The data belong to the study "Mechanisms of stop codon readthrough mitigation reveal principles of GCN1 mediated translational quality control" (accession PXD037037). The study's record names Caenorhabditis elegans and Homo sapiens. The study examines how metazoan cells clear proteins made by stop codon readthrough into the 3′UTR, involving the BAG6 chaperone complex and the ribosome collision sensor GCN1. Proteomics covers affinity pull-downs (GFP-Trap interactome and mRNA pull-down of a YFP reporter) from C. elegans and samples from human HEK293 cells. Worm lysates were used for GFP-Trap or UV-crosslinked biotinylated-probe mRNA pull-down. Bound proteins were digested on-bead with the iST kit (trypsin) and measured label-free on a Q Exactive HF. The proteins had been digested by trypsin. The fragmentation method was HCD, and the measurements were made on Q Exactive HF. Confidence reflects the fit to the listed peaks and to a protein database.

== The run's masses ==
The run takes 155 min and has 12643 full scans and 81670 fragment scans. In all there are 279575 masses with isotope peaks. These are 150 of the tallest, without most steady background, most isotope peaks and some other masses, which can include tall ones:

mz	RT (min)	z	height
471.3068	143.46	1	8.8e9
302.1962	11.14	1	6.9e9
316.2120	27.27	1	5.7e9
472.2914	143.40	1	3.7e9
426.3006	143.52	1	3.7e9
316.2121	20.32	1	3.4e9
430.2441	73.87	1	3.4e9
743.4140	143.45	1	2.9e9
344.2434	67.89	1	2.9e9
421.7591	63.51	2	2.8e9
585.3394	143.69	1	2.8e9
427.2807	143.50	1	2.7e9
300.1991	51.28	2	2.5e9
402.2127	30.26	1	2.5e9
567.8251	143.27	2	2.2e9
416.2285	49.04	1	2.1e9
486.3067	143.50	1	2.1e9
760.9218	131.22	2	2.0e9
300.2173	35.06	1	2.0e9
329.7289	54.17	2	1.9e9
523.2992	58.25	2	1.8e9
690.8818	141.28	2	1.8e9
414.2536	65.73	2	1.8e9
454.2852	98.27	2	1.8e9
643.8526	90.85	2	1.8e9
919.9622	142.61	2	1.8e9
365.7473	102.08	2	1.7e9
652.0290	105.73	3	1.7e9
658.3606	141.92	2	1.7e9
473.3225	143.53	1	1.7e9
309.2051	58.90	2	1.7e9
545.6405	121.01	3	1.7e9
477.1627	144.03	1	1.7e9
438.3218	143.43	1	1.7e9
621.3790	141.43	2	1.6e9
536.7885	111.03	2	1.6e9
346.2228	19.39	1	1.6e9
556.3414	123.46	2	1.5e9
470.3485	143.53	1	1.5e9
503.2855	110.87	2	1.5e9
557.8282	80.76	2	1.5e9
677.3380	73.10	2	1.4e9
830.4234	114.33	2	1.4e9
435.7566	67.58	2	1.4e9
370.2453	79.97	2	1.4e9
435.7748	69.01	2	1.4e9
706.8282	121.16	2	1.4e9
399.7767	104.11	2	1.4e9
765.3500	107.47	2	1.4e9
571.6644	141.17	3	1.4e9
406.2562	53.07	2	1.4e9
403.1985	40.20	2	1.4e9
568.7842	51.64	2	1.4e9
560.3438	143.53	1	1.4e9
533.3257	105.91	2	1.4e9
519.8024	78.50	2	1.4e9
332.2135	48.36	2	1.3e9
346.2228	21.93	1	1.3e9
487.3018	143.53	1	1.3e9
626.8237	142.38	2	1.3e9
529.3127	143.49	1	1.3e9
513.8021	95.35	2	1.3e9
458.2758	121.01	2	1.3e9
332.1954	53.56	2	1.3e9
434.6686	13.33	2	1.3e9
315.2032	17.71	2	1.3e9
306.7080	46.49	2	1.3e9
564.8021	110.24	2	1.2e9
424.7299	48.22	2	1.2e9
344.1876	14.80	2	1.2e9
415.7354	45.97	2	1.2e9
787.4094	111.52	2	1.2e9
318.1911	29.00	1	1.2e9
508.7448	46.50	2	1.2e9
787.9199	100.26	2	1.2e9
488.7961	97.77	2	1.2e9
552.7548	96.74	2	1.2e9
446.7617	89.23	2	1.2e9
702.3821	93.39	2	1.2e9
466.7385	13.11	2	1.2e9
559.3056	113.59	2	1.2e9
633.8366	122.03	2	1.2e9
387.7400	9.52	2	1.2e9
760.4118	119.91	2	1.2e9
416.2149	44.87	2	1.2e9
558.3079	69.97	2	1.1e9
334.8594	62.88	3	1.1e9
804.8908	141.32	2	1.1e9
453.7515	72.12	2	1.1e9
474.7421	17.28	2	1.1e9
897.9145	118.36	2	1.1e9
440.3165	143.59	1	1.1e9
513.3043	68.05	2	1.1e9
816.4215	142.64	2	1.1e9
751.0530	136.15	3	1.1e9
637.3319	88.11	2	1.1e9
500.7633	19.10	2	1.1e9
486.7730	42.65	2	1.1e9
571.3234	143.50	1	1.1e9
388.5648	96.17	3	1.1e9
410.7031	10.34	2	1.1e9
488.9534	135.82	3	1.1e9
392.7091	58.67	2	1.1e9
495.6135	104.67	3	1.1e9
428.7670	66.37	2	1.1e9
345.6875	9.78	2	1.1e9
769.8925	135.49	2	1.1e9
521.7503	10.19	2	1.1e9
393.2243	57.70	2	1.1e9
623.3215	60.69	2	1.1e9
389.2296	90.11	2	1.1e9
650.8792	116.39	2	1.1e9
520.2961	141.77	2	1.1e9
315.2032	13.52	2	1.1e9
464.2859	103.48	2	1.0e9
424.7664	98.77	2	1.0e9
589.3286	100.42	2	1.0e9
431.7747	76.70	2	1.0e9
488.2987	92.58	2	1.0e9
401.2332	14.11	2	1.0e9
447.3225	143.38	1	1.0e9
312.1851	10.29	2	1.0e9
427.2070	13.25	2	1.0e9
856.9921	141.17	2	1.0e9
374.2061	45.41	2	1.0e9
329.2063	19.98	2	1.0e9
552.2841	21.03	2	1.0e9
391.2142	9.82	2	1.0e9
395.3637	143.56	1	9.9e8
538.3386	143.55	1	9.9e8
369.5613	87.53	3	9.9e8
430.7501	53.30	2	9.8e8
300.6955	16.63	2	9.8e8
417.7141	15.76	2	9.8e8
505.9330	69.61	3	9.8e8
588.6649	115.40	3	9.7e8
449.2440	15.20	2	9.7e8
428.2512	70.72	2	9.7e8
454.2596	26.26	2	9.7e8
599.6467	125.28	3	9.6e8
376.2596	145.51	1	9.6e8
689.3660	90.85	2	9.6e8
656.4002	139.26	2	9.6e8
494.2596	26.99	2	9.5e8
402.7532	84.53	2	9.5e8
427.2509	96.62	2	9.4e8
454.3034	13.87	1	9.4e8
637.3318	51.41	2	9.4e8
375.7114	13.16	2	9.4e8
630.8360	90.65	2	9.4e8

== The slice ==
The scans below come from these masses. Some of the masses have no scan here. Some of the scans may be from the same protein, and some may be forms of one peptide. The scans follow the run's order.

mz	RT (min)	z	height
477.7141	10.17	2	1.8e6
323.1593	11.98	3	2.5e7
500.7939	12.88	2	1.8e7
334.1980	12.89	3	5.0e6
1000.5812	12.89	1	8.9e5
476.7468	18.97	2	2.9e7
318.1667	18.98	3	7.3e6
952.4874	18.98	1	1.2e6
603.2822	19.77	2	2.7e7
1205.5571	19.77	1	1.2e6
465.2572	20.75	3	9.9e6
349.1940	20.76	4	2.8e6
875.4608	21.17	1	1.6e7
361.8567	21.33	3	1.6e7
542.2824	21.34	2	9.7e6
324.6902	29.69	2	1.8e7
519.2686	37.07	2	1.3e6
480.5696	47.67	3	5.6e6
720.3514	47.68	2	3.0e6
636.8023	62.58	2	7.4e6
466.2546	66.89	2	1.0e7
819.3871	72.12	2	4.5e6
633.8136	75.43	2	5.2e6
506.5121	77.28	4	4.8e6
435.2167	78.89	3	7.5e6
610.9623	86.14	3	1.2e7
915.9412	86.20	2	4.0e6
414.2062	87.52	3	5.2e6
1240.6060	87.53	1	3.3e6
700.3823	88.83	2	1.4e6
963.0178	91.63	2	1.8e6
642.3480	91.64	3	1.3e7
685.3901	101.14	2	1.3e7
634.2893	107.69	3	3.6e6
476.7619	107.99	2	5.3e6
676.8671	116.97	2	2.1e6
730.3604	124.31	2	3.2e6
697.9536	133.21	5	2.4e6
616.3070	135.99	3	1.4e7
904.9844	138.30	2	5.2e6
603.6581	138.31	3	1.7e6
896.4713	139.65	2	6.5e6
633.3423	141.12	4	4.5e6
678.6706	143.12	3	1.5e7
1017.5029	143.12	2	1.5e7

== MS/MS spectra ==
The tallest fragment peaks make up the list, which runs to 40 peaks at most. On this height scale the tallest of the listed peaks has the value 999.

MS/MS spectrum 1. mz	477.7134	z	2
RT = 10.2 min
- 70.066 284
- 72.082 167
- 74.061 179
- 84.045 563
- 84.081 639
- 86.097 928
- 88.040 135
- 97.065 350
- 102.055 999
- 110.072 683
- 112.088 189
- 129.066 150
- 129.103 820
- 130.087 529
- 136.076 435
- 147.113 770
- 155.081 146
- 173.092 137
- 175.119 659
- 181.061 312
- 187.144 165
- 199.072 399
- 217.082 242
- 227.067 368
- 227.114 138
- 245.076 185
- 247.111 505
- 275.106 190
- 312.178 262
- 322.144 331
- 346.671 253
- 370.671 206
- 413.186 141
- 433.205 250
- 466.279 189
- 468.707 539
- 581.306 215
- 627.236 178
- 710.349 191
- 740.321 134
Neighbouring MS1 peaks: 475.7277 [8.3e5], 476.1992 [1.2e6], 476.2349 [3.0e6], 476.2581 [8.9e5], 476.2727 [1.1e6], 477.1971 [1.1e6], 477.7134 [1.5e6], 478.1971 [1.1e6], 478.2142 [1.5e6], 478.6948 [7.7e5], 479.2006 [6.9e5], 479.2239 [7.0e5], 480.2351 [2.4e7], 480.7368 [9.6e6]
Assignments:
imm(E-H2O)	84.05
imm(K-NH3)	84.08
imm(D)	88.04
a1	102.06
imm(R-NH3)	112.09
y1-H2O	129.10
y1-NH3	130.09
imm(Y)	136.08
y1	147.11
a2	217.08
b2-H2O	227.07
b2	245.08
y5-H2O++	346.67
y6++	413.19
y3	466.28
p-H2O++	468.71
y4	581.31
b5-H2O	627.24
y5	710.35
Candidate: EDEDRYK [99%]
Protein: Large ribosomal subunit protein uL18 (rpl-5, P49405)

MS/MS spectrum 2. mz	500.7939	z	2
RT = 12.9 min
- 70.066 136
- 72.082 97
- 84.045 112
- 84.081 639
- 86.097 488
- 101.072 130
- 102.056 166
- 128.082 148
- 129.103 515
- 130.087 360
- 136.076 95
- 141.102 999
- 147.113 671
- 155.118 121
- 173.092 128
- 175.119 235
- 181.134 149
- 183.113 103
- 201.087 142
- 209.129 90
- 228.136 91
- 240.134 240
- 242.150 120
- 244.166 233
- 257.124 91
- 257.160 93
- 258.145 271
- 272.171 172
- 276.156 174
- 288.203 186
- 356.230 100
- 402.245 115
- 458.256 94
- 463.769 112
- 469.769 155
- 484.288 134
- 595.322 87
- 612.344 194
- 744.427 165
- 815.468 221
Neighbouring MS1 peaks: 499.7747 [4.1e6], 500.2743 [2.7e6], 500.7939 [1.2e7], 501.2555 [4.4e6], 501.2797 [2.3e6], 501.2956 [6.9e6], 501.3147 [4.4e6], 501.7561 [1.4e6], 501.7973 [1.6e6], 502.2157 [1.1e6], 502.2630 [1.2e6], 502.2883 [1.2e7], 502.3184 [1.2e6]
Assignments:
imm(E-H2O)	84.05
imm(K-NH3)	84.08
imm(L/I)	86.10
imm(Q)	101.07
imm(E)	102.06
y1-H2O	129.10
y1-NH3	130.09
y1	147.11
y2-H2O	258.15
y2	276.16
b3	356.23
b4	484.29
b5-NH3	595.32
b5	612.34
Candidate: KLNQQLEK [99%]
Protein: Aminopeptidase Q (LVRN, Q6Q4G3, Homo sapiens)

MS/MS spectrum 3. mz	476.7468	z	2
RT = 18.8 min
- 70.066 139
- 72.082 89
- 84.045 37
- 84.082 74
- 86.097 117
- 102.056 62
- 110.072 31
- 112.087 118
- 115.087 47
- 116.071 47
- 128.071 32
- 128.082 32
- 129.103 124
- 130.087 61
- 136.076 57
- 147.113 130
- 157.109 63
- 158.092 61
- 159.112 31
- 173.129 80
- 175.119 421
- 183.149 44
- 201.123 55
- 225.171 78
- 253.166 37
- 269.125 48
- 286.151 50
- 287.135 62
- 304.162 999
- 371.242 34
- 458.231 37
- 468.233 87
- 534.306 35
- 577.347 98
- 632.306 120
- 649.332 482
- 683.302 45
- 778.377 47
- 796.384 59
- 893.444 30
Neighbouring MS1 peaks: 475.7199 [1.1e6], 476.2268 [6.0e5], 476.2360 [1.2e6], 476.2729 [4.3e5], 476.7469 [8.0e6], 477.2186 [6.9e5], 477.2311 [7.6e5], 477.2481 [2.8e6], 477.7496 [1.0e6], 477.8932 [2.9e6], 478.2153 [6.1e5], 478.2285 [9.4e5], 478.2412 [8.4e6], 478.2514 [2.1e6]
Assignments:
imm(E-H2O)	84.05
imm(L/I)	86.10
imm(E)	102.06
imm(R-NH3)	112.09
imm(Y)	136.08
y1-H2O	157.11
y1-NH3	158.09
y1	175.12
b2-NH3	253.17
y2-H2O	286.15
y2-NH3	287.14
y2	304.16
b3	371.24
p-NH3++	468.23
b4	534.31
b5-NH3	632.31
b5	649.33
y5	683.30
b6	778.38
y6	796.38
Candidate: RLTYDER [99%]
Protein: Large ribosomal subunit protein uL18 (rpl-5, P49405)

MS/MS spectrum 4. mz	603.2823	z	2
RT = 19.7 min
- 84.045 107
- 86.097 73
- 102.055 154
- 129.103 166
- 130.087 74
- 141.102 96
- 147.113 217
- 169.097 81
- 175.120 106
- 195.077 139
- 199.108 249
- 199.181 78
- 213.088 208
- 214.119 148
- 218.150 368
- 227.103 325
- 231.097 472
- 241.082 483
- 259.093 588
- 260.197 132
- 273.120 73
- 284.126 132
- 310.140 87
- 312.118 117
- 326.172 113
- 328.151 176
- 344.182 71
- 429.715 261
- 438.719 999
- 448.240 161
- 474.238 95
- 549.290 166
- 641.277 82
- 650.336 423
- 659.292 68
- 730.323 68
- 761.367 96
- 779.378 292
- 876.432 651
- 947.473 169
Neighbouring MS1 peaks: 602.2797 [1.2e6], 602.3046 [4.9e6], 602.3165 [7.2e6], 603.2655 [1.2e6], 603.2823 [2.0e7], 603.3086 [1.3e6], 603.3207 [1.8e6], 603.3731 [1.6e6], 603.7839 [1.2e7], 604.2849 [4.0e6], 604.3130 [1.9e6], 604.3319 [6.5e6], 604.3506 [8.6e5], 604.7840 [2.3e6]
Assignments:
imm(E-H2O)	84.05
a1	102.06
y1-H2O	129.10
y1-NH3	130.09
internal-AP-CO	141.10
y1	147.11
internal-AP	169.10
internal-PE-CO	199.11
y2	218.15
internal-PE	227.10
a2	231.10
b2-H2O	241.08
b2	259.09
internal-PET-H2O	310.14
b3-H2O	312.12
internal-PET	328.15
y8-H2O++	429.72
y8++	438.72
y4	448.24
y9++	474.24
y5	549.29
y6	650.34
internal-PETTTE	659.29
y7-H2O	761.37
y7	779.38
y8	876.43
y9	947.47
Candidate: EEAPETTTEAK [99%]
Protein: RRM domain-containing protein (hrpr-1, Q9NLD1)

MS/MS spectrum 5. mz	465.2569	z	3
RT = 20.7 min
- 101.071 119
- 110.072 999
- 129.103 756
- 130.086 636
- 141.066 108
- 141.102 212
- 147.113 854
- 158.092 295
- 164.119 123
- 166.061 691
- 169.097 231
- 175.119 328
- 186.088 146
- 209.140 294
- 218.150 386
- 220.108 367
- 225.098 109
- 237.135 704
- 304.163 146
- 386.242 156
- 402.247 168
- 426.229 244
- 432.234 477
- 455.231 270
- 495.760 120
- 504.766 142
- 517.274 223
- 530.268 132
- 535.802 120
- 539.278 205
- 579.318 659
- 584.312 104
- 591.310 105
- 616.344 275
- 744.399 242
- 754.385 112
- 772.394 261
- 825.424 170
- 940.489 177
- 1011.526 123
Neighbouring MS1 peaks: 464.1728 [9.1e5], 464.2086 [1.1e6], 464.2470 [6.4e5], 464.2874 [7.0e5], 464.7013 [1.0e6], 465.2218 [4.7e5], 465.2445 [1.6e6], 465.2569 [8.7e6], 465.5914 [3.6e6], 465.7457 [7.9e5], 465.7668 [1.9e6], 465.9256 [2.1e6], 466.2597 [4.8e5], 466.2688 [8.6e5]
Assignments:
imm(H)	110.07
y1-H2O	129.10
y1-NH3	130.09
internal-PA-CO	141.10
y1	147.11
internal-PA	169.10
a2	209.14
y2	218.15
internal-HS	225.10
b2	237.14
y4	386.24
y13+++	432.23
b10-H2O++	495.76
b10++	504.77
y11++	535.80
y12++	579.32
Candidate: VHSAIRADASPAAK [90%]
Protein: Large ribosomal subunit protein uL18 (rpl-5, P49405)

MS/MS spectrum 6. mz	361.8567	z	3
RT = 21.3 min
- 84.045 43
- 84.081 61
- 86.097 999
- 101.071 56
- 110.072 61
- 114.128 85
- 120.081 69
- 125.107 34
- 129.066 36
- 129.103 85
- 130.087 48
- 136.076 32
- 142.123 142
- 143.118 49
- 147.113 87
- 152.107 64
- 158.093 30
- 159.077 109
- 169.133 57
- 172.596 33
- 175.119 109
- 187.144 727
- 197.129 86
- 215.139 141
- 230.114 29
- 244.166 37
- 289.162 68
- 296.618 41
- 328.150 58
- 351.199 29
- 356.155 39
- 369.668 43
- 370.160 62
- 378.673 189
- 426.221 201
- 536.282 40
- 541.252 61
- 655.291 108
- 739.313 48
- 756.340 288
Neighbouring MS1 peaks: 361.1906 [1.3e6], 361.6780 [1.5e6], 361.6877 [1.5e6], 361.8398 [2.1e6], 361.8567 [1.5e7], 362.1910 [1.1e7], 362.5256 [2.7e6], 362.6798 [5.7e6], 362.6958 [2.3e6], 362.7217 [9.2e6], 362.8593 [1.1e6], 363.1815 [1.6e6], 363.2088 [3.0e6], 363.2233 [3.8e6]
Assignments:
imm(L/I)	86.10
imm(H)	110.07
y1-NH3	158.09
y1	175.12
a2	187.14
b2-H2O	197.13
b2	215.14
y2	289.16
y5++	328.15
y6-H2O++	369.67
y6-NH3++	370.16
y6++	378.67
y3	426.22
y4	541.25
y5	655.29
y6-NH3	739.31
y6	756.34
Candidate: LTITNDHNR [99%]
Protein: Endoplasmic reticulum chaperone BiP homolog (hsp-4, P20163)

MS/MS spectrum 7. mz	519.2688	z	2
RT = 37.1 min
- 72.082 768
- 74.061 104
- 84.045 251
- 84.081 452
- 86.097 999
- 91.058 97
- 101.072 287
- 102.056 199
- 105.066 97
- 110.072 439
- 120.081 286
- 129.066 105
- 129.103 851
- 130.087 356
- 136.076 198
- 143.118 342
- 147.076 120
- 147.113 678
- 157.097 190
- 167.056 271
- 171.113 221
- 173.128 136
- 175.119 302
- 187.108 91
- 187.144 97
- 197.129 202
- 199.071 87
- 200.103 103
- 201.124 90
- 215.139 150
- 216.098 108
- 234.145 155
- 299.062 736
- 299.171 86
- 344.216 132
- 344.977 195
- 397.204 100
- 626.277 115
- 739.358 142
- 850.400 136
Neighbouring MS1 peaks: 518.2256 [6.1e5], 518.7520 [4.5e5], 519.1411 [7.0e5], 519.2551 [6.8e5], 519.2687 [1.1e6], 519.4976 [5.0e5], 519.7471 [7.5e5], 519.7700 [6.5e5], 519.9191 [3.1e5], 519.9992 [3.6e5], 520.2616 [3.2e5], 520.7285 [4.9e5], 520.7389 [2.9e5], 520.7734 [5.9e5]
Assignments:
imm(V)	72.08
imm(Q-NH3)	84.05
imm(K-NH3)	84.08
imm(L/I)	86.10
imm(Q)	101.07
y1-H2O	129.10
y1-NH3	130.09
imm(Y)	136.08
a2	143.12
y1	147.11
b2	171.11
internal-AQ	200.10
y2	234.15
b3	299.17
y3	397.20
y5	626.28
y6	739.36
y7-NH3	850.40
Candidate: VAQLNDYSK [99%]
Protein: Histone-lysine N-methyltransferase set-26 (set-26, Q9U263) (or a close relative)

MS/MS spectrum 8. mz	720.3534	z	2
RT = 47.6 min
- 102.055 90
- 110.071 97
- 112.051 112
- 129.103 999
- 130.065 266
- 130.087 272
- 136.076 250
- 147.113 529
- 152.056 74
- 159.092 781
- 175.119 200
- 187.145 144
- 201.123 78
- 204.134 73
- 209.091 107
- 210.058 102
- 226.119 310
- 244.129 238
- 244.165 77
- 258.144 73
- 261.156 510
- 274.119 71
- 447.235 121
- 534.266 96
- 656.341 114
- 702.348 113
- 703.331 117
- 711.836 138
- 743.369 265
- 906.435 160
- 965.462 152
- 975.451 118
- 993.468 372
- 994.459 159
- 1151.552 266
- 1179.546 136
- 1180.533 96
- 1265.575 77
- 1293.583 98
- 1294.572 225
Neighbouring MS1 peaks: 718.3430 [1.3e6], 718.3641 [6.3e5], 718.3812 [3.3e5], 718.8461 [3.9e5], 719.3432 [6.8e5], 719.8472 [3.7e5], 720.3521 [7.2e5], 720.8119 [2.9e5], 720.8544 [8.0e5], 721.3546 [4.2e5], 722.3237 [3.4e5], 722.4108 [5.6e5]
Assignments:
imm(E)	102.06
y1-H2O	129.10
y1-NH3	130.09
imm(Y)	136.08
y1	147.11
imm(W)	159.09
a2	187.15
y2-NH3	244.13
y2	261.16
internal-SW	274.12
y3	447.24
y4	534.27
p-NH3++	711.84
b6	743.37
b7	906.44
b8-H2O	975.45
b8	993.47
a9	1151.55
b9	1179.55
b10	1293.58
Candidate: TLRENEYSWNK [99%]
Protein: Serine carboxypeptidase ctsa-1.1 (ctsa-1.1, P52717)

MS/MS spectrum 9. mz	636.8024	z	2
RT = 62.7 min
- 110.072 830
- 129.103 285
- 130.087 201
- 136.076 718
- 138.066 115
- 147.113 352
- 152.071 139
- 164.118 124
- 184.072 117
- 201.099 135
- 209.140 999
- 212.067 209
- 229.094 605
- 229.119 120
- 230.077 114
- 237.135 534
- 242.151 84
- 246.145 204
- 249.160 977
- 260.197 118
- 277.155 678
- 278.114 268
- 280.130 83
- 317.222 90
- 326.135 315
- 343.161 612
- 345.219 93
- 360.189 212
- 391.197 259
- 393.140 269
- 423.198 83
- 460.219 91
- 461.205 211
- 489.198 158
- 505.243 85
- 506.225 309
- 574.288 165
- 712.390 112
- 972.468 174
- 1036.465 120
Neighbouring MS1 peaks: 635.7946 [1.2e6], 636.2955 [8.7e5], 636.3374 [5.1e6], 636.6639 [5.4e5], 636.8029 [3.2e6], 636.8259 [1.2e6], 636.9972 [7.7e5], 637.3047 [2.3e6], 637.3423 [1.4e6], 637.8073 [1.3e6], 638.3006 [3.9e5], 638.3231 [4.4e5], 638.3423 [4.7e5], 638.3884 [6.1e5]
Assignments:
imm(H)	110.07
y1-H2O	129.10
y1-NH3	130.09
imm(Y)	136.08
y1	147.11
a2	209.14
b2	237.14
y2	260.20
b4	423.20
y8	1036.47
Candidate: HVADYM[Dioxidation]TYLK [40%]
Protein: Large ribosomal subunit protein uL18 (rpl-5, P49405), if the peptide is right

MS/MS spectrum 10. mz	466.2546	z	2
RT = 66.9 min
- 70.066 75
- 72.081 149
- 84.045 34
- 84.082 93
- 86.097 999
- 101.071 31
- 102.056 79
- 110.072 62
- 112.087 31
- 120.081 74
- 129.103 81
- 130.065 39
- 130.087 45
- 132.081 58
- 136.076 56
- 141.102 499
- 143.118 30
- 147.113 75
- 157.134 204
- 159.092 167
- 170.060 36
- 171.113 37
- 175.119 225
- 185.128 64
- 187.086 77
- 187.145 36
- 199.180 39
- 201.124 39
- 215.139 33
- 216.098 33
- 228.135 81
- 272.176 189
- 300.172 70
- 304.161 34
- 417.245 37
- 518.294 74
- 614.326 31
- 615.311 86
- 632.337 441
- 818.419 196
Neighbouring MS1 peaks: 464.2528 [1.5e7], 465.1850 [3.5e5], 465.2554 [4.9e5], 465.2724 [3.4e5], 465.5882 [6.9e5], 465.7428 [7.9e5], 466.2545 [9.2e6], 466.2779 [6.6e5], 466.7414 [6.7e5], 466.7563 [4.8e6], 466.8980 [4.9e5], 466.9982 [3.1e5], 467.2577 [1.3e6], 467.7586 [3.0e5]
Assignments:
imm(E-H2O)	84.05
imm(L/I)	86.10
imm(E)	102.06
imm(R-NH3)	112.09
imm(W)	159.09
y1	175.12
internal-TL-CO	187.15
internal-TL	215.14
internal-NT	216.10
a2	272.18
b2	300.17
y2	304.16
y3	417.25
y4	518.29
y5-H2O	614.33
y5-NH3	615.31
y5	632.34
y6	818.42
Candidate: IWNTLER [99%]
Protein: Serine carboxypeptidase ctsa-1.1 (ctsa-1.1, P52717)

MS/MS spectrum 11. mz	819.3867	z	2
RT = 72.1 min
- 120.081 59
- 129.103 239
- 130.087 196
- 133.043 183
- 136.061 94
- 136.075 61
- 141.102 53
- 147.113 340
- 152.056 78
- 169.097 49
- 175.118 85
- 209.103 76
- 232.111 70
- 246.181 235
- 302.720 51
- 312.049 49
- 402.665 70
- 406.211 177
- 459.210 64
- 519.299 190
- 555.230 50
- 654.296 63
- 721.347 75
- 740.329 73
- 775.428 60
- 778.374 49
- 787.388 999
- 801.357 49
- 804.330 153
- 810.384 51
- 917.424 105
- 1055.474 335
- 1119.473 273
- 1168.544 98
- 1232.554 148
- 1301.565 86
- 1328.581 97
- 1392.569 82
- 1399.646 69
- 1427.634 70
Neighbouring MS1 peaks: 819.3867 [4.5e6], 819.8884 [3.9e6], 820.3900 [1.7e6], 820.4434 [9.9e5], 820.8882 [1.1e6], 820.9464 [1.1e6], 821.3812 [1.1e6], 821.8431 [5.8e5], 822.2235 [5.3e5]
Assignments:
y1-H2O	129.10
y1-NH3	130.09
imm(C(cam))	133.04
y1	147.11
y2	246.18
b6++	402.67
y3	406.21
b7++	459.21
y4	519.30
y6	721.35
b6-CH4SO	740.33
p-CH4SO++	787.39
b6	804.33
p-H2O++	810.38
b7	917.42
b9-CH4SO	1055.47
b9	1119.47
b10	1232.55
b11-CH4SO	1328.58
b11	1392.57
Candidate: [Acetyl]-SM[Oxidation]NRQEISDLC[Carbamidomethyl]VK [99%]
Protein: Globin-like protein (glb-1, P30627)

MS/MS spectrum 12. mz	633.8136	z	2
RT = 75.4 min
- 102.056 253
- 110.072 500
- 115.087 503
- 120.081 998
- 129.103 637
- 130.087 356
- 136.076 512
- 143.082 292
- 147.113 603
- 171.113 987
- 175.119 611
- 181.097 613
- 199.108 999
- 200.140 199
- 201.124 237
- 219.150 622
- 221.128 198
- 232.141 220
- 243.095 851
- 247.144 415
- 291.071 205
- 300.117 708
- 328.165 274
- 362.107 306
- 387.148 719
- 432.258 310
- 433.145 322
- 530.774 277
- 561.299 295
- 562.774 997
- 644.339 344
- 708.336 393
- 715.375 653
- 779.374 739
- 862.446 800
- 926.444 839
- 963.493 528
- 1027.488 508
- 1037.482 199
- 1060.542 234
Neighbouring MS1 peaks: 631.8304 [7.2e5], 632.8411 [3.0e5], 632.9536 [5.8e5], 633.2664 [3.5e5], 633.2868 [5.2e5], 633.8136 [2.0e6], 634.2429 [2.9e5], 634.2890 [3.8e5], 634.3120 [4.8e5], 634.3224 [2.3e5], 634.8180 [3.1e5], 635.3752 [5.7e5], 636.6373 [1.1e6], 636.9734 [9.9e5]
Assignments:
imm(E)	102.06
a2	115.09
imm(F)	120.08
b2	143.08
y1	175.12
y2	232.14
y4	432.26
y10-CH4SO++	530.77
y5	561.30
y10++	562.77
y6-CH4SO	644.34
y6	708.34
y7-CH4SO	715.38
y7	779.37
y8-CH4SO	862.45
y8	926.44
y9-CH4SO	963.49
y9	1027.49
y10-CH4SO	1060.54
Candidate: AAPTFAM[Oxidation]ESLGR [99%]
Protein: Eukaryotic translation initiation factor 3 30 kDa subunit (eif-3.j, Q9XWP7)

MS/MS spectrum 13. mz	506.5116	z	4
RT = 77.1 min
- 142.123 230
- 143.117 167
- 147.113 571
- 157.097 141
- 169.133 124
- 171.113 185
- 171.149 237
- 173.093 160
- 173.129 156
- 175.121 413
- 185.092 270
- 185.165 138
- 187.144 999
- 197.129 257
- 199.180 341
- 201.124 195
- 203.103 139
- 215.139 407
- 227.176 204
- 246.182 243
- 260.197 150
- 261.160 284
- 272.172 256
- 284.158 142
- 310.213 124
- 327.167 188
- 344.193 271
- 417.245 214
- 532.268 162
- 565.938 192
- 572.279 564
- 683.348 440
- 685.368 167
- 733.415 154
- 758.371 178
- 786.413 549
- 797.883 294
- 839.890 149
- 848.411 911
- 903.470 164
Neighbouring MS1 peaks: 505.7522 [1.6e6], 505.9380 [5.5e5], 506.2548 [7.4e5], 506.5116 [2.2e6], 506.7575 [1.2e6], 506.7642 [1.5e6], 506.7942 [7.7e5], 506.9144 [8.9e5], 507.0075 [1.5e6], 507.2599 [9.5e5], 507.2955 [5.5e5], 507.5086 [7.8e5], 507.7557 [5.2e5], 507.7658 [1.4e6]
Against scan 6, the neutral mass is about 939.47 Da heavier. Shared peaks include that scan's b2 and y1. Shifted by that mass, divided by the ion's charge: that scan's y5++ to 797.88 (y13++ here), y6++ to 848.41 (y14++ here).
Assignments:
internal-SP-CO	157.10
internal-LS-CO	173.13
y1	175.12
internal-SP	185.09
a2	187.14
b2-H2O	197.13
internal-LS	201.12
b2	215.14
b3-H2O	310.21
y3	417.25
y4	532.27
y14+++	565.94
y11++	683.35
y6	758.37
y13++	797.88
y14-NH3++	839.89
y14++	848.41
Candidate: LTITNDHNRLSPEDIER [99%]
Protein: Endoplasmic reticulum chaperone BiP homolog (hsp-4, P20163)

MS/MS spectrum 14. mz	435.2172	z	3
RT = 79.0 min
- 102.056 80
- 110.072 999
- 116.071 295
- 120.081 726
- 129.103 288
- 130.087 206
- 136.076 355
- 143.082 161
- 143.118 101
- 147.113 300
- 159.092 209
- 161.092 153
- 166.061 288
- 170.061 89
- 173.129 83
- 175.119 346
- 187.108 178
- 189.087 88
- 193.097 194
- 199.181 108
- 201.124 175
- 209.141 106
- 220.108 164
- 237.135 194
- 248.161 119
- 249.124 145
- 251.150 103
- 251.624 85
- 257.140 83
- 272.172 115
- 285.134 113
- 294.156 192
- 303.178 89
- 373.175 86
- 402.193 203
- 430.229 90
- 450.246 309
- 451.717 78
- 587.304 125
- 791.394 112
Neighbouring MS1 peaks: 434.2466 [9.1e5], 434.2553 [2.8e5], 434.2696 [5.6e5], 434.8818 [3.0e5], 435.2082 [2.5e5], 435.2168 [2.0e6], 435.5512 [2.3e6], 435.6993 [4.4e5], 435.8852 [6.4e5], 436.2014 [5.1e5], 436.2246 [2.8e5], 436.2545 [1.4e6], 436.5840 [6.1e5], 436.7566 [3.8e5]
Assignments:
imm(E)	102.06
imm(H)	110.07
imm(F)	120.08
y1	175.12
a2	209.14
b2	237.14
internal-HF-CO	257.14
internal-HF	285.13
y4++	294.16
y2	303.18
y9+++	402.19
y3	450.25
y7-H2O++	451.72
y4	587.30
y6	791.39
Candidate: VHFEGFHFQR [99%]
Protein: Galectin (lec-10, G5EBV4)

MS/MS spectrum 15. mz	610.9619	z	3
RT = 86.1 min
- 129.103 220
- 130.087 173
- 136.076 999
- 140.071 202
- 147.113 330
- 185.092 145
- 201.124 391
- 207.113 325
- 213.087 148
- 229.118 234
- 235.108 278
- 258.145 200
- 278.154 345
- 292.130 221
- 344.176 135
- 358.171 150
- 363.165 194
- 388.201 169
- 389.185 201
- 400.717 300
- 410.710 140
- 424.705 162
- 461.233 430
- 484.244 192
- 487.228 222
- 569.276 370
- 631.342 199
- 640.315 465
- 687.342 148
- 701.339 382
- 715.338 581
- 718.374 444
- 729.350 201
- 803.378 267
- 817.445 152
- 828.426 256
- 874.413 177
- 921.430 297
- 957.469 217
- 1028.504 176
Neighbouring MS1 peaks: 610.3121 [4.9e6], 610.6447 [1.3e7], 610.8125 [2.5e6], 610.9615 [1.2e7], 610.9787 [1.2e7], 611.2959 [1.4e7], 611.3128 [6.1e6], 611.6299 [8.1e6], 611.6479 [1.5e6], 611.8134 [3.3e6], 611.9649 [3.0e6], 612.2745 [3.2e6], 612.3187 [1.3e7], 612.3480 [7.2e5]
Assignments:
y1-H2O	129.10
y1-NH3	130.09
imm(Y)	136.08
y1	147.11
a2	201.12
internal-AY-CO	207.11
b2	229.12
internal-AY	235.11
y2	278.15
internal-YQ	292.13
b6++	358.17
internal-AYQ	363.17
y3-H2O	388.20
y3-NH3	389.19
internal-ESRN	487.23
y4	569.28
y5	640.32
a6	687.34
b6	715.34
y6	803.38
b7	828.43
y7	874.41
b8	957.47
b9	1028.50
Candidate: VESRNELEAYAYQMK [99%]
Protein: Endoplasmic reticulum chaperone BiP homolog (hsp-4, P20163)

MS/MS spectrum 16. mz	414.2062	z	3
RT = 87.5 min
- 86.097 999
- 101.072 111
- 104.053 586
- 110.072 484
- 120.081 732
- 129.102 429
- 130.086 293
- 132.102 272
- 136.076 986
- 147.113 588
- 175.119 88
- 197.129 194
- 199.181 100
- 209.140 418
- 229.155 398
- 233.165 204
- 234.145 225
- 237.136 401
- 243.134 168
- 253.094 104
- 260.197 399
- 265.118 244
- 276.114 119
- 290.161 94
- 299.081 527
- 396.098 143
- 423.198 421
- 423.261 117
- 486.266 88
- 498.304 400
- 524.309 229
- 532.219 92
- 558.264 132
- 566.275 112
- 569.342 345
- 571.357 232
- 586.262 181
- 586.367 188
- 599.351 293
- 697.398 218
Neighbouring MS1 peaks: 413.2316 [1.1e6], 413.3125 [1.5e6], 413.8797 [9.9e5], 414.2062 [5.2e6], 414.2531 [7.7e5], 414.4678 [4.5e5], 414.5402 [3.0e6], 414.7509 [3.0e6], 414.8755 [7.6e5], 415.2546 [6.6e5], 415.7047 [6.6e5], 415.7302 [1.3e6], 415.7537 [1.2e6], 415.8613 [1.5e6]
Assignments:
imm(L/I)	86.10
imm(M)	104.05
imm(H)	110.07
y1-H2O	129.10
y1-NH3	130.09
imm(Y)	136.08
y1	147.11
a2	209.14
b2	237.14
y2	260.20
internal-TY	265.12
b3-H2O	290.16
b4	423.20
y3	423.26
y4	524.31
a5	558.26
b5	586.26
Candidate: HVADYMTYLK [99%]
Protein: Large ribosomal subunit protein uL18 (rpl-5, P49405)

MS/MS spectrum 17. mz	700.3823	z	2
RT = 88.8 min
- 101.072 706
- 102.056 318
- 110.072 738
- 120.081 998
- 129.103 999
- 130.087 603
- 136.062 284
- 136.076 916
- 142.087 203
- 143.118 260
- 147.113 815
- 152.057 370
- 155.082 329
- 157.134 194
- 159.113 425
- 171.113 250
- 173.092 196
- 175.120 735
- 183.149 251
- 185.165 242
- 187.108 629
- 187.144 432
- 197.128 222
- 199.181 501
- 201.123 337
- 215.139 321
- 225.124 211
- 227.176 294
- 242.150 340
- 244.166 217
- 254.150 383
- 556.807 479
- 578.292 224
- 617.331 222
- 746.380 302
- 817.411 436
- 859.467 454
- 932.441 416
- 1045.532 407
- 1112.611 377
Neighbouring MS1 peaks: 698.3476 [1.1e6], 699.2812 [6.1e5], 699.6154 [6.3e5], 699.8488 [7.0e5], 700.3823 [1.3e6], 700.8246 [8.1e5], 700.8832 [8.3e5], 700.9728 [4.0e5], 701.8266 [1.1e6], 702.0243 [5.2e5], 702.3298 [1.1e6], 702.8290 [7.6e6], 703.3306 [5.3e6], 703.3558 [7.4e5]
Assignments:
imm(E)	102.06
a2	159.11
y1	175.12
b2	187.11
internal-PGV	254.15
y12++	556.81
y7	617.33
y8	746.38
y9	859.47
y12	1112.61
Candidate: SVTPGVLEAAGTAAR [90%]
Protein: Histone-lysine N-methyltransferase set-26 (set-26, Q9U263) (or a close relative)

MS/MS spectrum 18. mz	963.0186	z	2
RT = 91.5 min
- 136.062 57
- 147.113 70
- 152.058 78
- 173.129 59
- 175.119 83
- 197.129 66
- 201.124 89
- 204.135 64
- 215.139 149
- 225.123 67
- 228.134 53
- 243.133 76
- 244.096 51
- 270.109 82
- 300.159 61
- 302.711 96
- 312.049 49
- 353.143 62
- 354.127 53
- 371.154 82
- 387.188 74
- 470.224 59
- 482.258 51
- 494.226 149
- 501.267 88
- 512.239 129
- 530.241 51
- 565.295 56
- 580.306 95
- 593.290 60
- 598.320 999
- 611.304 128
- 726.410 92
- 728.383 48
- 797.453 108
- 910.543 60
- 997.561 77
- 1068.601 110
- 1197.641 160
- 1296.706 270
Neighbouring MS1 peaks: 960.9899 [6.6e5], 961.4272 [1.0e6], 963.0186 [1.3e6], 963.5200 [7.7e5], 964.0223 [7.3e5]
Assignments:
y1	147.11
internal-TV-CO	173.13
internal-TV	201.12
a2	215.14
b2-H2O	225.12
b2	243.13
y3-NH3	387.19
y4	501.27
b5-H2O	512.24
b5	530.24
y5-H2O	580.31
y5	598.32
b6-H2O	611.30
y6	726.41
b7	728.38
y7	797.45
y8	910.54
y9	997.56
y10	1068.60
y11	1197.64
y12	1296.71
Candidate: ELEGTVVEASLAKPPQEK [99%]
Protein: RRM domain-containing protein (hrpr-1, Q9NLD1)

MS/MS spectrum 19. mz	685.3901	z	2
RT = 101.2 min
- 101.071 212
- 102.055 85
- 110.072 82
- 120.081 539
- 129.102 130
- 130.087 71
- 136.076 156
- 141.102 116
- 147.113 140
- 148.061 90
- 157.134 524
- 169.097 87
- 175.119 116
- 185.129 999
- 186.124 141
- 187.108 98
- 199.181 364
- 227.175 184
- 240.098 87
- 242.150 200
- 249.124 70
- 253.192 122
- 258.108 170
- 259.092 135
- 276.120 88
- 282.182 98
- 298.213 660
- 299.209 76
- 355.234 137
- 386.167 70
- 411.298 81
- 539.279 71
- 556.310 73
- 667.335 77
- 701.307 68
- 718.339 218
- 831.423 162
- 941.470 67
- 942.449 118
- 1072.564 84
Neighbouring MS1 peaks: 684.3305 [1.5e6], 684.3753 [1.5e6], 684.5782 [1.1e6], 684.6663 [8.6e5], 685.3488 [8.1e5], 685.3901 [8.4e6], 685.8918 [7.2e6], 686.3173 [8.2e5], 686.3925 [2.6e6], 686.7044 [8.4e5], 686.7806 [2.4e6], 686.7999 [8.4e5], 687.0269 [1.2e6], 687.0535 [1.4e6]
Assignments:
imm(Q)	101.07
imm(E)	102.06
y1	148.06
a2	157.13
b2	185.13
internal-LL-CO	199.18
internal-LL	227.18
internal-LQ	242.15
y2-H2O	258.11
y2-NH3	259.09
y2	276.12
b3	298.21
internal-LK[Carbamidomethyl]	299.21
internal-LLQ	355.23
y3-H2O	386.17
b4	411.30
internal-QLK[Carbamidomethyl]E	556.31
y5-NH3	701.31
y5	718.34
y6	831.42
y7-H2O	941.47
y7-NH3	942.45
y8	1072.56
Candidate: ALLLQLK[Carbamidomethyl]EQQE [70%]
Protein: Large ribosomal subunit protein uL18 (rpl-5, P49405), if the peptide is right

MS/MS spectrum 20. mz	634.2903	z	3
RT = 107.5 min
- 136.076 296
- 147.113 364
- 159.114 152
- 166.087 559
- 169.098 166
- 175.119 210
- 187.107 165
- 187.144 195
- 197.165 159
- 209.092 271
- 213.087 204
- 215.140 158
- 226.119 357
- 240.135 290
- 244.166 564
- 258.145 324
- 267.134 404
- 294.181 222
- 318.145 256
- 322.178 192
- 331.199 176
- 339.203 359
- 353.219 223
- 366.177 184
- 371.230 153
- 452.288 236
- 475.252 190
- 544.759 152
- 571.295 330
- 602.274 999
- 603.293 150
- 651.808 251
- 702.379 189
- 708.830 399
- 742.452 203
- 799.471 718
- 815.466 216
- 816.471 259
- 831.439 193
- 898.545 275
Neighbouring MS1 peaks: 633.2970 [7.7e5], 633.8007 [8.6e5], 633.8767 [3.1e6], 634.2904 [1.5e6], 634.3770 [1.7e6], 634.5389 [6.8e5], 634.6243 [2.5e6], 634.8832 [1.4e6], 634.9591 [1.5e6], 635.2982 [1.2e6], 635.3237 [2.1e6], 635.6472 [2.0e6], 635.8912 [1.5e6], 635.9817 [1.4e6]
Assignments:
y1	166.09
y2	267.13
b10++	544.76
b5	571.30
b11++	602.27
b12++	651.81
b13++	708.83
Candidate: RDNGKPDFSADVNMSTF [90%]
Protein: RRM domain-containing protein (hrpr-1, Q9NLD1)

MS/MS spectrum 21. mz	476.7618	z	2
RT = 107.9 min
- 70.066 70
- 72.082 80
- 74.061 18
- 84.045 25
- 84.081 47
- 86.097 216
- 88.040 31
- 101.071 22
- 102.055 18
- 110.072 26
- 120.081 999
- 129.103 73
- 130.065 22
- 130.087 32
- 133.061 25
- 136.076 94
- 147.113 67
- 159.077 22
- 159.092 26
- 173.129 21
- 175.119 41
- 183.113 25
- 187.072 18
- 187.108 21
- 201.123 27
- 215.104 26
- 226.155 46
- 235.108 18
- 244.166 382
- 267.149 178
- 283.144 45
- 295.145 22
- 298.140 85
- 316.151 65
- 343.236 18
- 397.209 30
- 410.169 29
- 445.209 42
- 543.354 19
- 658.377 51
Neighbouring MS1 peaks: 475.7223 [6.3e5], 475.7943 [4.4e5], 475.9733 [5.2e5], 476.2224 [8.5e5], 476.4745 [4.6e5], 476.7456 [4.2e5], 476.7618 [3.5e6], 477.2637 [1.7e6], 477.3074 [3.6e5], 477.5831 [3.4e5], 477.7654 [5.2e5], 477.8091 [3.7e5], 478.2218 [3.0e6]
Assignments:
imm(P)	70.07
imm(V)	72.08
imm(T)	74.06
imm(K-NH3)	84.08
imm(D)	88.04
imm(F)	120.08
y1-H2O	129.10
y1-NH3	130.09
y1	147.11
internal-VT-CO	173.13
internal-VT-H2O	183.11
internal-DV-CO	187.11
internal-VT	201.12
internal-DV	215.10
y2-H2O	226.16
y2	244.17
a2	267.15
b2	295.15
internal-DVT-H2O	298.14
internal-DVT	316.15
y3	343.24
b3	410.17
y5	543.35
y6	658.38
Candidate: FFDVTVPK [99%]
Protein: Calcium uniporter protein, mitochondrial (mcu-1, Q21121)

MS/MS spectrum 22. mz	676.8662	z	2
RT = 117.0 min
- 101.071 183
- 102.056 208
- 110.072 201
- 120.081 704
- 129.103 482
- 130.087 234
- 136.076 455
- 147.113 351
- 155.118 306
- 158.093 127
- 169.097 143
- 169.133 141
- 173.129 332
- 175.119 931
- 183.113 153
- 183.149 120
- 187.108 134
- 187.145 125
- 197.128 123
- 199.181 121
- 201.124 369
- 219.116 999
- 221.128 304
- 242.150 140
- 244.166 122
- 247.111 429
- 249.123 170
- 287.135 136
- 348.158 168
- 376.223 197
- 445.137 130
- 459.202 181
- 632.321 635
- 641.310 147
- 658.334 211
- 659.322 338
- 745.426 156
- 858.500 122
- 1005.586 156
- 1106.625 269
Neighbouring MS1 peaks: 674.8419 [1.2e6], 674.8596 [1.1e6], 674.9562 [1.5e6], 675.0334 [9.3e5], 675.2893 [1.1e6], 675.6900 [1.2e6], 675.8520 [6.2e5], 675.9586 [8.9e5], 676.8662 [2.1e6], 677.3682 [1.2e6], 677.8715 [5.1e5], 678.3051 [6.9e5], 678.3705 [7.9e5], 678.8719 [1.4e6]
Assignments:
imm(Q)	101.07
imm(F)	120.08
y1-H2O	129.10
y1-NH3	130.09
y1	147.11
b2-CH4SO	183.11
y2-NH3	201.12
a2	219.12
b2	247.11
b3	348.16
y4	376.22
y7	745.43
y8	858.50
y9	1005.59
y10	1106.63
Candidate: M[Oxidation]VTFLQQISAAK [99%]
Protein: Eukaryotic translation initiation factor 3 30 kDa subunit (eif-3.j, Q9XWP7)

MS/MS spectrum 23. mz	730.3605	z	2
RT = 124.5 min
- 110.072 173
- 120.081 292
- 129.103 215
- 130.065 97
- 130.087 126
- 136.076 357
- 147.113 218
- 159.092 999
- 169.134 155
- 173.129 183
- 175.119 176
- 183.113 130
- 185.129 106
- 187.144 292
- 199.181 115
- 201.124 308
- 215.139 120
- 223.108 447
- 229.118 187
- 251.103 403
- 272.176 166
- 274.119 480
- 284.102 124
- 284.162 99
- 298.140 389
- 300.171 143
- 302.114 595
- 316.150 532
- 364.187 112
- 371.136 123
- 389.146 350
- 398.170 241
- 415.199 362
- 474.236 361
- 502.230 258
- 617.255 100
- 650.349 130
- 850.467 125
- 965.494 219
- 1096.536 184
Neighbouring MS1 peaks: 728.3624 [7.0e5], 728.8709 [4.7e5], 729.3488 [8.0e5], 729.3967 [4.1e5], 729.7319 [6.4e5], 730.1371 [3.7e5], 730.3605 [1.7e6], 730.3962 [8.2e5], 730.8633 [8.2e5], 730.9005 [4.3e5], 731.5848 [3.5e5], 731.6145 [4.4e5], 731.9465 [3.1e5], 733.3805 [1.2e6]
Assignments:
imm(Y)	136.08
y1	175.12
a2	223.11
b2	251.10
internal-DSL-H2O	298.14
internal-DSL	316.15
b3	364.19
y6	650.35
y8	850.47
y9	965.49
y10	1096.54
Candidate: SYLMDSLSTSLSR [99%]
Protein: Uncharacterized protein (CELE_R13H4.2, A5Z2W3)

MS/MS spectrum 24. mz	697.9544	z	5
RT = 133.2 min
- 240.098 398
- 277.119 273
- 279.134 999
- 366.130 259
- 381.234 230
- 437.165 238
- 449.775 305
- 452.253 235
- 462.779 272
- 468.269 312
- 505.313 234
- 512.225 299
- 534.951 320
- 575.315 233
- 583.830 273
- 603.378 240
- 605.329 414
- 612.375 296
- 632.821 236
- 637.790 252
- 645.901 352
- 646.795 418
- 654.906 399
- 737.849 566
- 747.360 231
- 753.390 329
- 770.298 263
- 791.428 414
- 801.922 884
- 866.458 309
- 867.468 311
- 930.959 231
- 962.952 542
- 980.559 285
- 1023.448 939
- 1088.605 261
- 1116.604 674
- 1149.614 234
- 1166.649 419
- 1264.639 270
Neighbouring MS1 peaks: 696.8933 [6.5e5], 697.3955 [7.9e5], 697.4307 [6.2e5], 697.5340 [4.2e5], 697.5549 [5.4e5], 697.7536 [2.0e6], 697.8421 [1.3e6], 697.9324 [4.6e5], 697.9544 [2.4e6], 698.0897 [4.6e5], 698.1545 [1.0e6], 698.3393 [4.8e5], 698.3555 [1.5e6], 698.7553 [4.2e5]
Assignments:
internal-FE	277.12
internal-PGVPT	452.25
y4	468.27
b9++	512.23
y15+++	534.95
y11++	575.32
y5	605.33
y12++	632.82
b12-H2O++	637.79
b12++	646.80
b14-H2O++	737.85
y14++	753.39
b6	770.30
y7	791.43
y15++	801.92
b9	1023.45
y11	1149.61
y12	1264.64
Candidate: MHSYHNPGVPTALSIFEPLQDGSTISVHGHVR as its M+2 isotope [90%]
Protein: Galectin (lec-10, G5EBV4)

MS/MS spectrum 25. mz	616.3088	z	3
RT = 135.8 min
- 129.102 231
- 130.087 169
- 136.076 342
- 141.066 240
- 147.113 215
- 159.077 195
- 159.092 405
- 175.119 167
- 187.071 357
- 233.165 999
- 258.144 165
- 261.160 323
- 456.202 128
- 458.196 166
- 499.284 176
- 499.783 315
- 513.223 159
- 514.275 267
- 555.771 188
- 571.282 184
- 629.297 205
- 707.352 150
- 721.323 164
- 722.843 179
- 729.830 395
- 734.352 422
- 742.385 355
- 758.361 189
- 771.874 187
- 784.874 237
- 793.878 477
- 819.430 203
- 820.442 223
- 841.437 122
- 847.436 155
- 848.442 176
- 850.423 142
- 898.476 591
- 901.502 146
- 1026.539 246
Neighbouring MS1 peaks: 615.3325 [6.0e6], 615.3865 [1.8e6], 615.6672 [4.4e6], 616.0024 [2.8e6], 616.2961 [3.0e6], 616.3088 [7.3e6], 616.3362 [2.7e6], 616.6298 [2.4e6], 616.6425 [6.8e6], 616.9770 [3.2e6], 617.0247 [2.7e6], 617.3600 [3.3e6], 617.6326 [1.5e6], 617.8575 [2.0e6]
Assignments:
y1-H2O	129.10
y1-NH3	130.09
imm(Y)	136.08
y1	147.11
a2	233.17
y2-NH3	258.14
b2	261.16
y13++	722.84
y14++	758.36
y15-H2O++	784.87
y15++	793.88
y16++	850.42
Candidate: FLAAGLNADNLVATYQK plus a potassium ion in place of a proton (+37.956 Da), site not determined [40%]
Protein: Large ribosomal subunit protein uL18 (rpl-5, P49405), if the peptide is right

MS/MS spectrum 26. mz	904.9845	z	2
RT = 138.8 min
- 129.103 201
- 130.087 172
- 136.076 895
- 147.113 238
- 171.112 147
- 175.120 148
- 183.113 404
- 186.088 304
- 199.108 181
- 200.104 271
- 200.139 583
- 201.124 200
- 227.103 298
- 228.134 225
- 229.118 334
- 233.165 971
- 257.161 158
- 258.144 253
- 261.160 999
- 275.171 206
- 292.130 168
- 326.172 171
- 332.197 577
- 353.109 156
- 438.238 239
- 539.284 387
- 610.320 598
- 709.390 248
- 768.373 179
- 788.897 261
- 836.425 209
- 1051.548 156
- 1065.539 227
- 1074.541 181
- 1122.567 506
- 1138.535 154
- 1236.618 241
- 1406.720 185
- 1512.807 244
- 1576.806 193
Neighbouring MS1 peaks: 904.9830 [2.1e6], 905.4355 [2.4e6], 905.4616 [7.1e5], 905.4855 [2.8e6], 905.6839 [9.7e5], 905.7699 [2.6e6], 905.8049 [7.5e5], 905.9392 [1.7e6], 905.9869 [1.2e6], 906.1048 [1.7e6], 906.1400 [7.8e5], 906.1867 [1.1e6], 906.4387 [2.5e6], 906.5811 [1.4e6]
Assignments:
y1-H2O	129.10
y1-NH3	130.09
imm(Y)	136.08
y1	147.11
internal-GL	171.11
internal-NA	186.09
internal-AAG	200.10
internal-LN-CO	200.14
internal-LN	228.13
a2	233.17
y2-H2O	257.16
y2-NH3	258.14
b2	261.16
y2	275.17
internal-YQ	292.13
b3	332.20
y3	438.24
y4	539.28
y5	610.32
y6	709.39
y9	1051.55
y10	1122.57
y11	1236.62
y13	1406.72
Candidate: FLAAGLNADNLVATYQK [99%]
Protein: Large ribosomal subunit protein uL18 (rpl-5, P49405)

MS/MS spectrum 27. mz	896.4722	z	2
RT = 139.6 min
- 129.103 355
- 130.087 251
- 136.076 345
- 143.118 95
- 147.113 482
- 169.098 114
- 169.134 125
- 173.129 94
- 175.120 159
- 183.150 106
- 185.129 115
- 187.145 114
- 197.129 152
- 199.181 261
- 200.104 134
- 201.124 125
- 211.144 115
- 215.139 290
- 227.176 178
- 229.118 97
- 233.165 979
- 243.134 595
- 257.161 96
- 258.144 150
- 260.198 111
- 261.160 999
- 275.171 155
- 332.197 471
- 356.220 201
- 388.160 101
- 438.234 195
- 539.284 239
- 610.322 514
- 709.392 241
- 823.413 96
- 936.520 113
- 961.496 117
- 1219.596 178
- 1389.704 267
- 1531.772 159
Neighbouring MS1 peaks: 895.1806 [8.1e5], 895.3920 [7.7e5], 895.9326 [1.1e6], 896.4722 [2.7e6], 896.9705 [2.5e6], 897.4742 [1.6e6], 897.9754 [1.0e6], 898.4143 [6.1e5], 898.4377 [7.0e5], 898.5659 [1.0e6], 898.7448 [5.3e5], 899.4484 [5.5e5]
Against scan 26, this peptide measures about 17.02 Da lighter. Shared peaks include scan 26's b2, b3, y1, y2, y3, y4, y5 and y6. Moved by the same mass: that scan's y11 to 1219.60, y13 to 1389.70.
Assignments:
y1-H2O	129.10
y1-NH3	130.09
imm(Y)	136.08
y1	147.11
internal-LA	185.13
internal-AAG	200.10
a2	233.17
y2-H2O	257.16
y2-NH3	258.14
b2	261.16
y2	275.17
b3	332.20
y3	438.23
y4	539.28
y5	610.32
y6	709.39
y8	936.52
y11	1219.60
y13	1389.70
y15	1531.77
Candidate: FLAAGLN[Ammonia-loss]ADNLVATYQK [65%]
Protein: Large ribosomal subunit protein uL18 (rpl-5, P49405), if the peptide is right

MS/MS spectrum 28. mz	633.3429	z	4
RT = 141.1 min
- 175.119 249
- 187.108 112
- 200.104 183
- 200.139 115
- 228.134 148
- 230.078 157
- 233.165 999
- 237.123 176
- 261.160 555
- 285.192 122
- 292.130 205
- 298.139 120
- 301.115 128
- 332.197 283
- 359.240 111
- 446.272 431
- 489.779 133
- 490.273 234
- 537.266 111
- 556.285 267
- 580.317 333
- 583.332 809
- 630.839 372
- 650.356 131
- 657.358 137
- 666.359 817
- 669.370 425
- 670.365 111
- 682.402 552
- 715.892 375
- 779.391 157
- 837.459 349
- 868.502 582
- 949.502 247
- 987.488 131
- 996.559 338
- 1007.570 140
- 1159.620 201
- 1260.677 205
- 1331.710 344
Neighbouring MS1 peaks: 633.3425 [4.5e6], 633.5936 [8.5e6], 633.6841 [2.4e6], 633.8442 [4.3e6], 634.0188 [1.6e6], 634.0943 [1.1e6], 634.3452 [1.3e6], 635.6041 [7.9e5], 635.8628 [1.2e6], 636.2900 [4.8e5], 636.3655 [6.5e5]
Relative to scan 26, this peptide measures about 721.39 Da heavier. Recurring here: scan 26's b2 and b3. Shifted by that mass: that scan's y1 to 868.50 (y7 here), y2 to 996.56 (y8 here), y3 to 1159.62 (y9 here), y4 to 1260.68 (y10 here), y5 to 1331.71 (y11 here).
Assignments:
y1	175.12
internal-AAG	200.10
internal-LN-CO	200.14
internal-LN	228.13
internal-DN	230.08
a2	233.17
b2	261.16
internal-YQ	292.13
internal-NAD	301.12
b3	332.20
y3	359.24
y4	446.27
y8-H2O++	489.78
y8-NH3++	490.27
y9++	580.32
y5	583.33
y10++	630.84
y11-H2O++	657.36
y11++	666.36
b7-H2O	669.37
y6	682.40
y12++	715.89
y7	868.50
b10	987.49
y8	996.56
y9	1159.62
y10	1260.68
y11	1331.71
Candidate: FLAAGLNADNLVATYQK[Carboxymethyl]VHSAIR [75%]
Protein: Large ribosomal subunit protein uL18 (rpl-5, P49405), if the peptide is right

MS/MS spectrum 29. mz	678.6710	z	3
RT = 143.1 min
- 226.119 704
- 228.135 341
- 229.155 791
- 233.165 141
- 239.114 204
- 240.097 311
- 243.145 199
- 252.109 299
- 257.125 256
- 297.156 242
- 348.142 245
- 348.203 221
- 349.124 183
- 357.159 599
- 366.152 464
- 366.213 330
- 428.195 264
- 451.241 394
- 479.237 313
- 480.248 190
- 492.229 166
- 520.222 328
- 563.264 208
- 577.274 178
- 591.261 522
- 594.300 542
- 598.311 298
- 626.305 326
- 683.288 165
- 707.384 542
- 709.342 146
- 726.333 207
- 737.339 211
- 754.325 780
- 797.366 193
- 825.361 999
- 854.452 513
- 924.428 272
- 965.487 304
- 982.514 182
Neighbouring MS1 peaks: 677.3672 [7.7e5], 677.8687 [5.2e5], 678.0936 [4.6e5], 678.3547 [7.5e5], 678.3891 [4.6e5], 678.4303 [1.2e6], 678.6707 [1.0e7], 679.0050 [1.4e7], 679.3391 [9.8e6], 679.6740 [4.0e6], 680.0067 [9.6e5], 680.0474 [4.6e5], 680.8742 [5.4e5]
Assignments:
internal-PQ	226.12
internal-VQ	228.14
y2	229.16
internal-NH	252.11
internal-QQ	257.13
b3	297.16
y3-H2O	348.20
internal-PQM	357.16
internal-NNH	366.15
y3	366.21
b4	428.20
internal-LNNH	479.24
internal-PQMY	520.22
a5	563.26
y5-NH3	577.27
b5	591.26
y5	594.30
internal-PQMYY	683.29
y6	707.38
a6	726.33
b6	754.33
a7	797.37
b7	825.36
y7	854.45
b8	924.43
y8-NH3	965.49
y8	982.51
Candidate: APQMYYAVQQFLNNHPL [99%]
Protein: Serine carboxypeptidase ctsa-1.1 (ctsa-1.1, P52717)

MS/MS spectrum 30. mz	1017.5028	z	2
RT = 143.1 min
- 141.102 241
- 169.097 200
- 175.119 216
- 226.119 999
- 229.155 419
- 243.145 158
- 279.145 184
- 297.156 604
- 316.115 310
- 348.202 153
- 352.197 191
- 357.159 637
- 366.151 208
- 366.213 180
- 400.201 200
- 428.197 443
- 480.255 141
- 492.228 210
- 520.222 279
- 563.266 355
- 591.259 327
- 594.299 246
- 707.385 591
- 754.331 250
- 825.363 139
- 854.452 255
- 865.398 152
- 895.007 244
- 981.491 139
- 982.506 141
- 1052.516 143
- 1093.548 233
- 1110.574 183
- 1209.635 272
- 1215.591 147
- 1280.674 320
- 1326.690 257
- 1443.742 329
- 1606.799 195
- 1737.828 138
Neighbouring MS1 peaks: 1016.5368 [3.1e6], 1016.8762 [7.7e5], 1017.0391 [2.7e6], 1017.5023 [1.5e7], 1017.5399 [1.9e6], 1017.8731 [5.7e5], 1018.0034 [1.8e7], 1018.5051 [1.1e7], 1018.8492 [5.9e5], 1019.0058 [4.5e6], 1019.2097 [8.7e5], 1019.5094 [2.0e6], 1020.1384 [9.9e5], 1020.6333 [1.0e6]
Same neutral mass as scan 29, at another charge and at about the same time. Recurring here: that scan's b6, b7, y2, y3, y5, y6, y7 and y8.
Assignments:
a2	141.10
b2	169.10
internal-PQ	226.12
y2	229.16
b3-H2O	279.15
b3	297.16
y3-H2O	348.20
internal-PQM	357.16
internal-NNH	366.15
y3	366.21
a4	400.20
b4	428.20
y4	480.26
internal-PQMY	520.22
a5	563.27
b5	591.26
y5	594.30
y6	707.39
b6	754.33
b7	825.36
y7	854.45
y8	982.51
y9-NH3	1093.55
y9	1110.57
y10	1209.64
y11	1280.67
y12	1443.74
y13	1606.80
y14	1737.83
Candidate: APQMYYAVQQFLNNHPL [99%]
Protein: Serine carboxypeptidase ctsa-1.1 (ctsa-1.1, P52717)

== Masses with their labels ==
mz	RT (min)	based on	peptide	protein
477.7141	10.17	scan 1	EDEDRYK	rpl-5
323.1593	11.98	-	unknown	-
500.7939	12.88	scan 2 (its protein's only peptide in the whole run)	KLNQQLEK	LVRN (rests on one peptide)
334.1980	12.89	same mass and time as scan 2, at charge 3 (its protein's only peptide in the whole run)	KLNQQLEK	LVRN (rests on one peptide)
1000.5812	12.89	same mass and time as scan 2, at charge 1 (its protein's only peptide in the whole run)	KLNQQLEK	LVRN (rests on one peptide)
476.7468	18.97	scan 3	RLTYDER	rpl-5
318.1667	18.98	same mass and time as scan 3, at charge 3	RLTYDER	rpl-5
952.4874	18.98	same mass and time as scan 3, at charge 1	RLTYDER	rpl-5
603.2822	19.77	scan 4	EEAPETTTEAK	hrpr-1
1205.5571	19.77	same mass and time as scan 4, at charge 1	EEAPETTTEAK	hrpr-1
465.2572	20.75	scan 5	VHSAIRADASPAAK	rpl-5
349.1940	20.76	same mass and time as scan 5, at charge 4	VHSAIRADASPAAK	rpl-5
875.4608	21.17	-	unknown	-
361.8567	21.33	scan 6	LTITNDHNR	hsp-4
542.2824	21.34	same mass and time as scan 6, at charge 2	LTITNDHNR	hsp-4
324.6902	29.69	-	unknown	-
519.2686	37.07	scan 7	VAQLNDYSK	set-26 (or a close relative)
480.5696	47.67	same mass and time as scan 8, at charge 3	TLRENEYSWNK	ctsa-1.1
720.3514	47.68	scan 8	TLRENEYSWNK	ctsa-1.1
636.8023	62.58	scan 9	HVADYM[Dioxidation]TYLK (only a guess)	rpl-5, if the peptide is right
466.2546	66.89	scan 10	IWNTLER	ctsa-1.1
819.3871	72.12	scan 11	[Acetyl]-SM[Oxidation]NRQEISDLC[Carbamidomethyl]VK	glb-1
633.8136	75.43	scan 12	AAPTFAM[Oxidation]ESLGR	eif-3.j
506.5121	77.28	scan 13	LTITNDHNRLSPEDIER	hsp-4
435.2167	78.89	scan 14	VHFEGFHFQR	lec-10
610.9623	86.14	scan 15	VESRNELEAYAYQMK	hsp-4
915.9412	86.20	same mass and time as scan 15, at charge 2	VESRNELEAYAYQMK	hsp-4
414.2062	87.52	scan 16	HVADYMTYLK	rpl-5
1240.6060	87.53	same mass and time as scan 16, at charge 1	HVADYMTYLK	rpl-5
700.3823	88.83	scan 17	SVTPGVLEAAGTAAR	set-26 (or a close relative)
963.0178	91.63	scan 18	ELEGTVVEASLAKPPQEK	hrpr-1
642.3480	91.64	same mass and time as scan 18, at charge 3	ELEGTVVEASLAKPPQEK	hrpr-1
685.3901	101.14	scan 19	ALLLQLK[Carbamidomethyl]EQQE (uncertain)	rpl-5, if the peptide is right
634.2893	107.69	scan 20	RDNGKPDFSADVNMSTF	hrpr-1
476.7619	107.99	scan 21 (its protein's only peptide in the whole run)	FFDVTVPK	mcu-1 (rests on one peptide)
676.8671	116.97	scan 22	M[Oxidation]VTFLQQISAAK	eif-3.j
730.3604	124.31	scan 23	SYLMDSLSTSLSR	Uncharacterized protein (A5Z2W3)
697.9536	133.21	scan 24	MHSYHNPGVPTALSIFEPLQDGSTISVHGHVR as its M+2 isotope	lec-10
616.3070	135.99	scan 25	FLAAGLNADNLVATYQK and a potassium ion in place of a proton (+37.956 Da), position not fixed by the fragments (only a guess)	rpl-5, if the peptide is right
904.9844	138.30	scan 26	FLAAGLNADNLVATYQK	rpl-5
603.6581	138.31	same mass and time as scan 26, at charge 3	FLAAGLNADNLVATYQK	rpl-5
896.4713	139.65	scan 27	FLAAGLN[Ammonia-loss]ADNLVATYQK (uncertain)	rpl-5, if the peptide is right
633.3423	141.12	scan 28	FLAAGLNADNLVATYQK[Carboxymethyl]VHSAIR (uncertain)	rpl-5, if the peptide is right
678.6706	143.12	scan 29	APQMYYAVQQFLNNHPL	ctsa-1.1
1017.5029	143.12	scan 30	APQMYYAVQQFLNNHPL	ctsa-1.1

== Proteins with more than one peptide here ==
- Scans 1, 3, 5, 16 and 26: 5 peptides of Large ribosomal subunit protein uL18 (rpl-5, P49405). These scans cover residues 202-211, 213-219, 225-255 and 268-274 of its 293 residues. Scans 9, 19, 25, 27 and 28 may belong here too.
- Scans 4, 18 and 20: 3 peptides of RRM domain-containing protein (hrpr-1, Q9NLD1). These scans cover residues 11-21, 434-451 and 595-611 of its 611 residues.
- Scans 6, 13 and 15: 3 peptides of Endoplasmic reticulum chaperone BiP homolog (hsp-4, P20163). These scans cover residues 526-542 and 561-575 of its 657 residues.
- Scans 7 and 17: 2 peptides of Histone-lysine N-methyltransferase set-26 (set-26, Q9U263). These scans cover residues 904-912 and 1219-1233 of its 1645 residues. Each could also come from a close relative.
- Scans 8, 10, 29 and 30: 3 peptides of Serine carboxypeptidase ctsa-1.1 (ctsa-1.1, P52717). These scans cover residues 93-103, 219-225 and 453-469 of its 469 residues.
- Scans 12 and 22: 2 peptides of Eukaryotic translation initiation factor 3 30 kDa subunit (eif-3.j, Q9XWP7). These scans cover residues 48-59 and 149-160 of its 212 residues.
- Scans 14 and 24: 2 peptides of Galectin (lec-10, G5EBV4). These scans cover residues 1-32 and 135-144 of its 192 residues.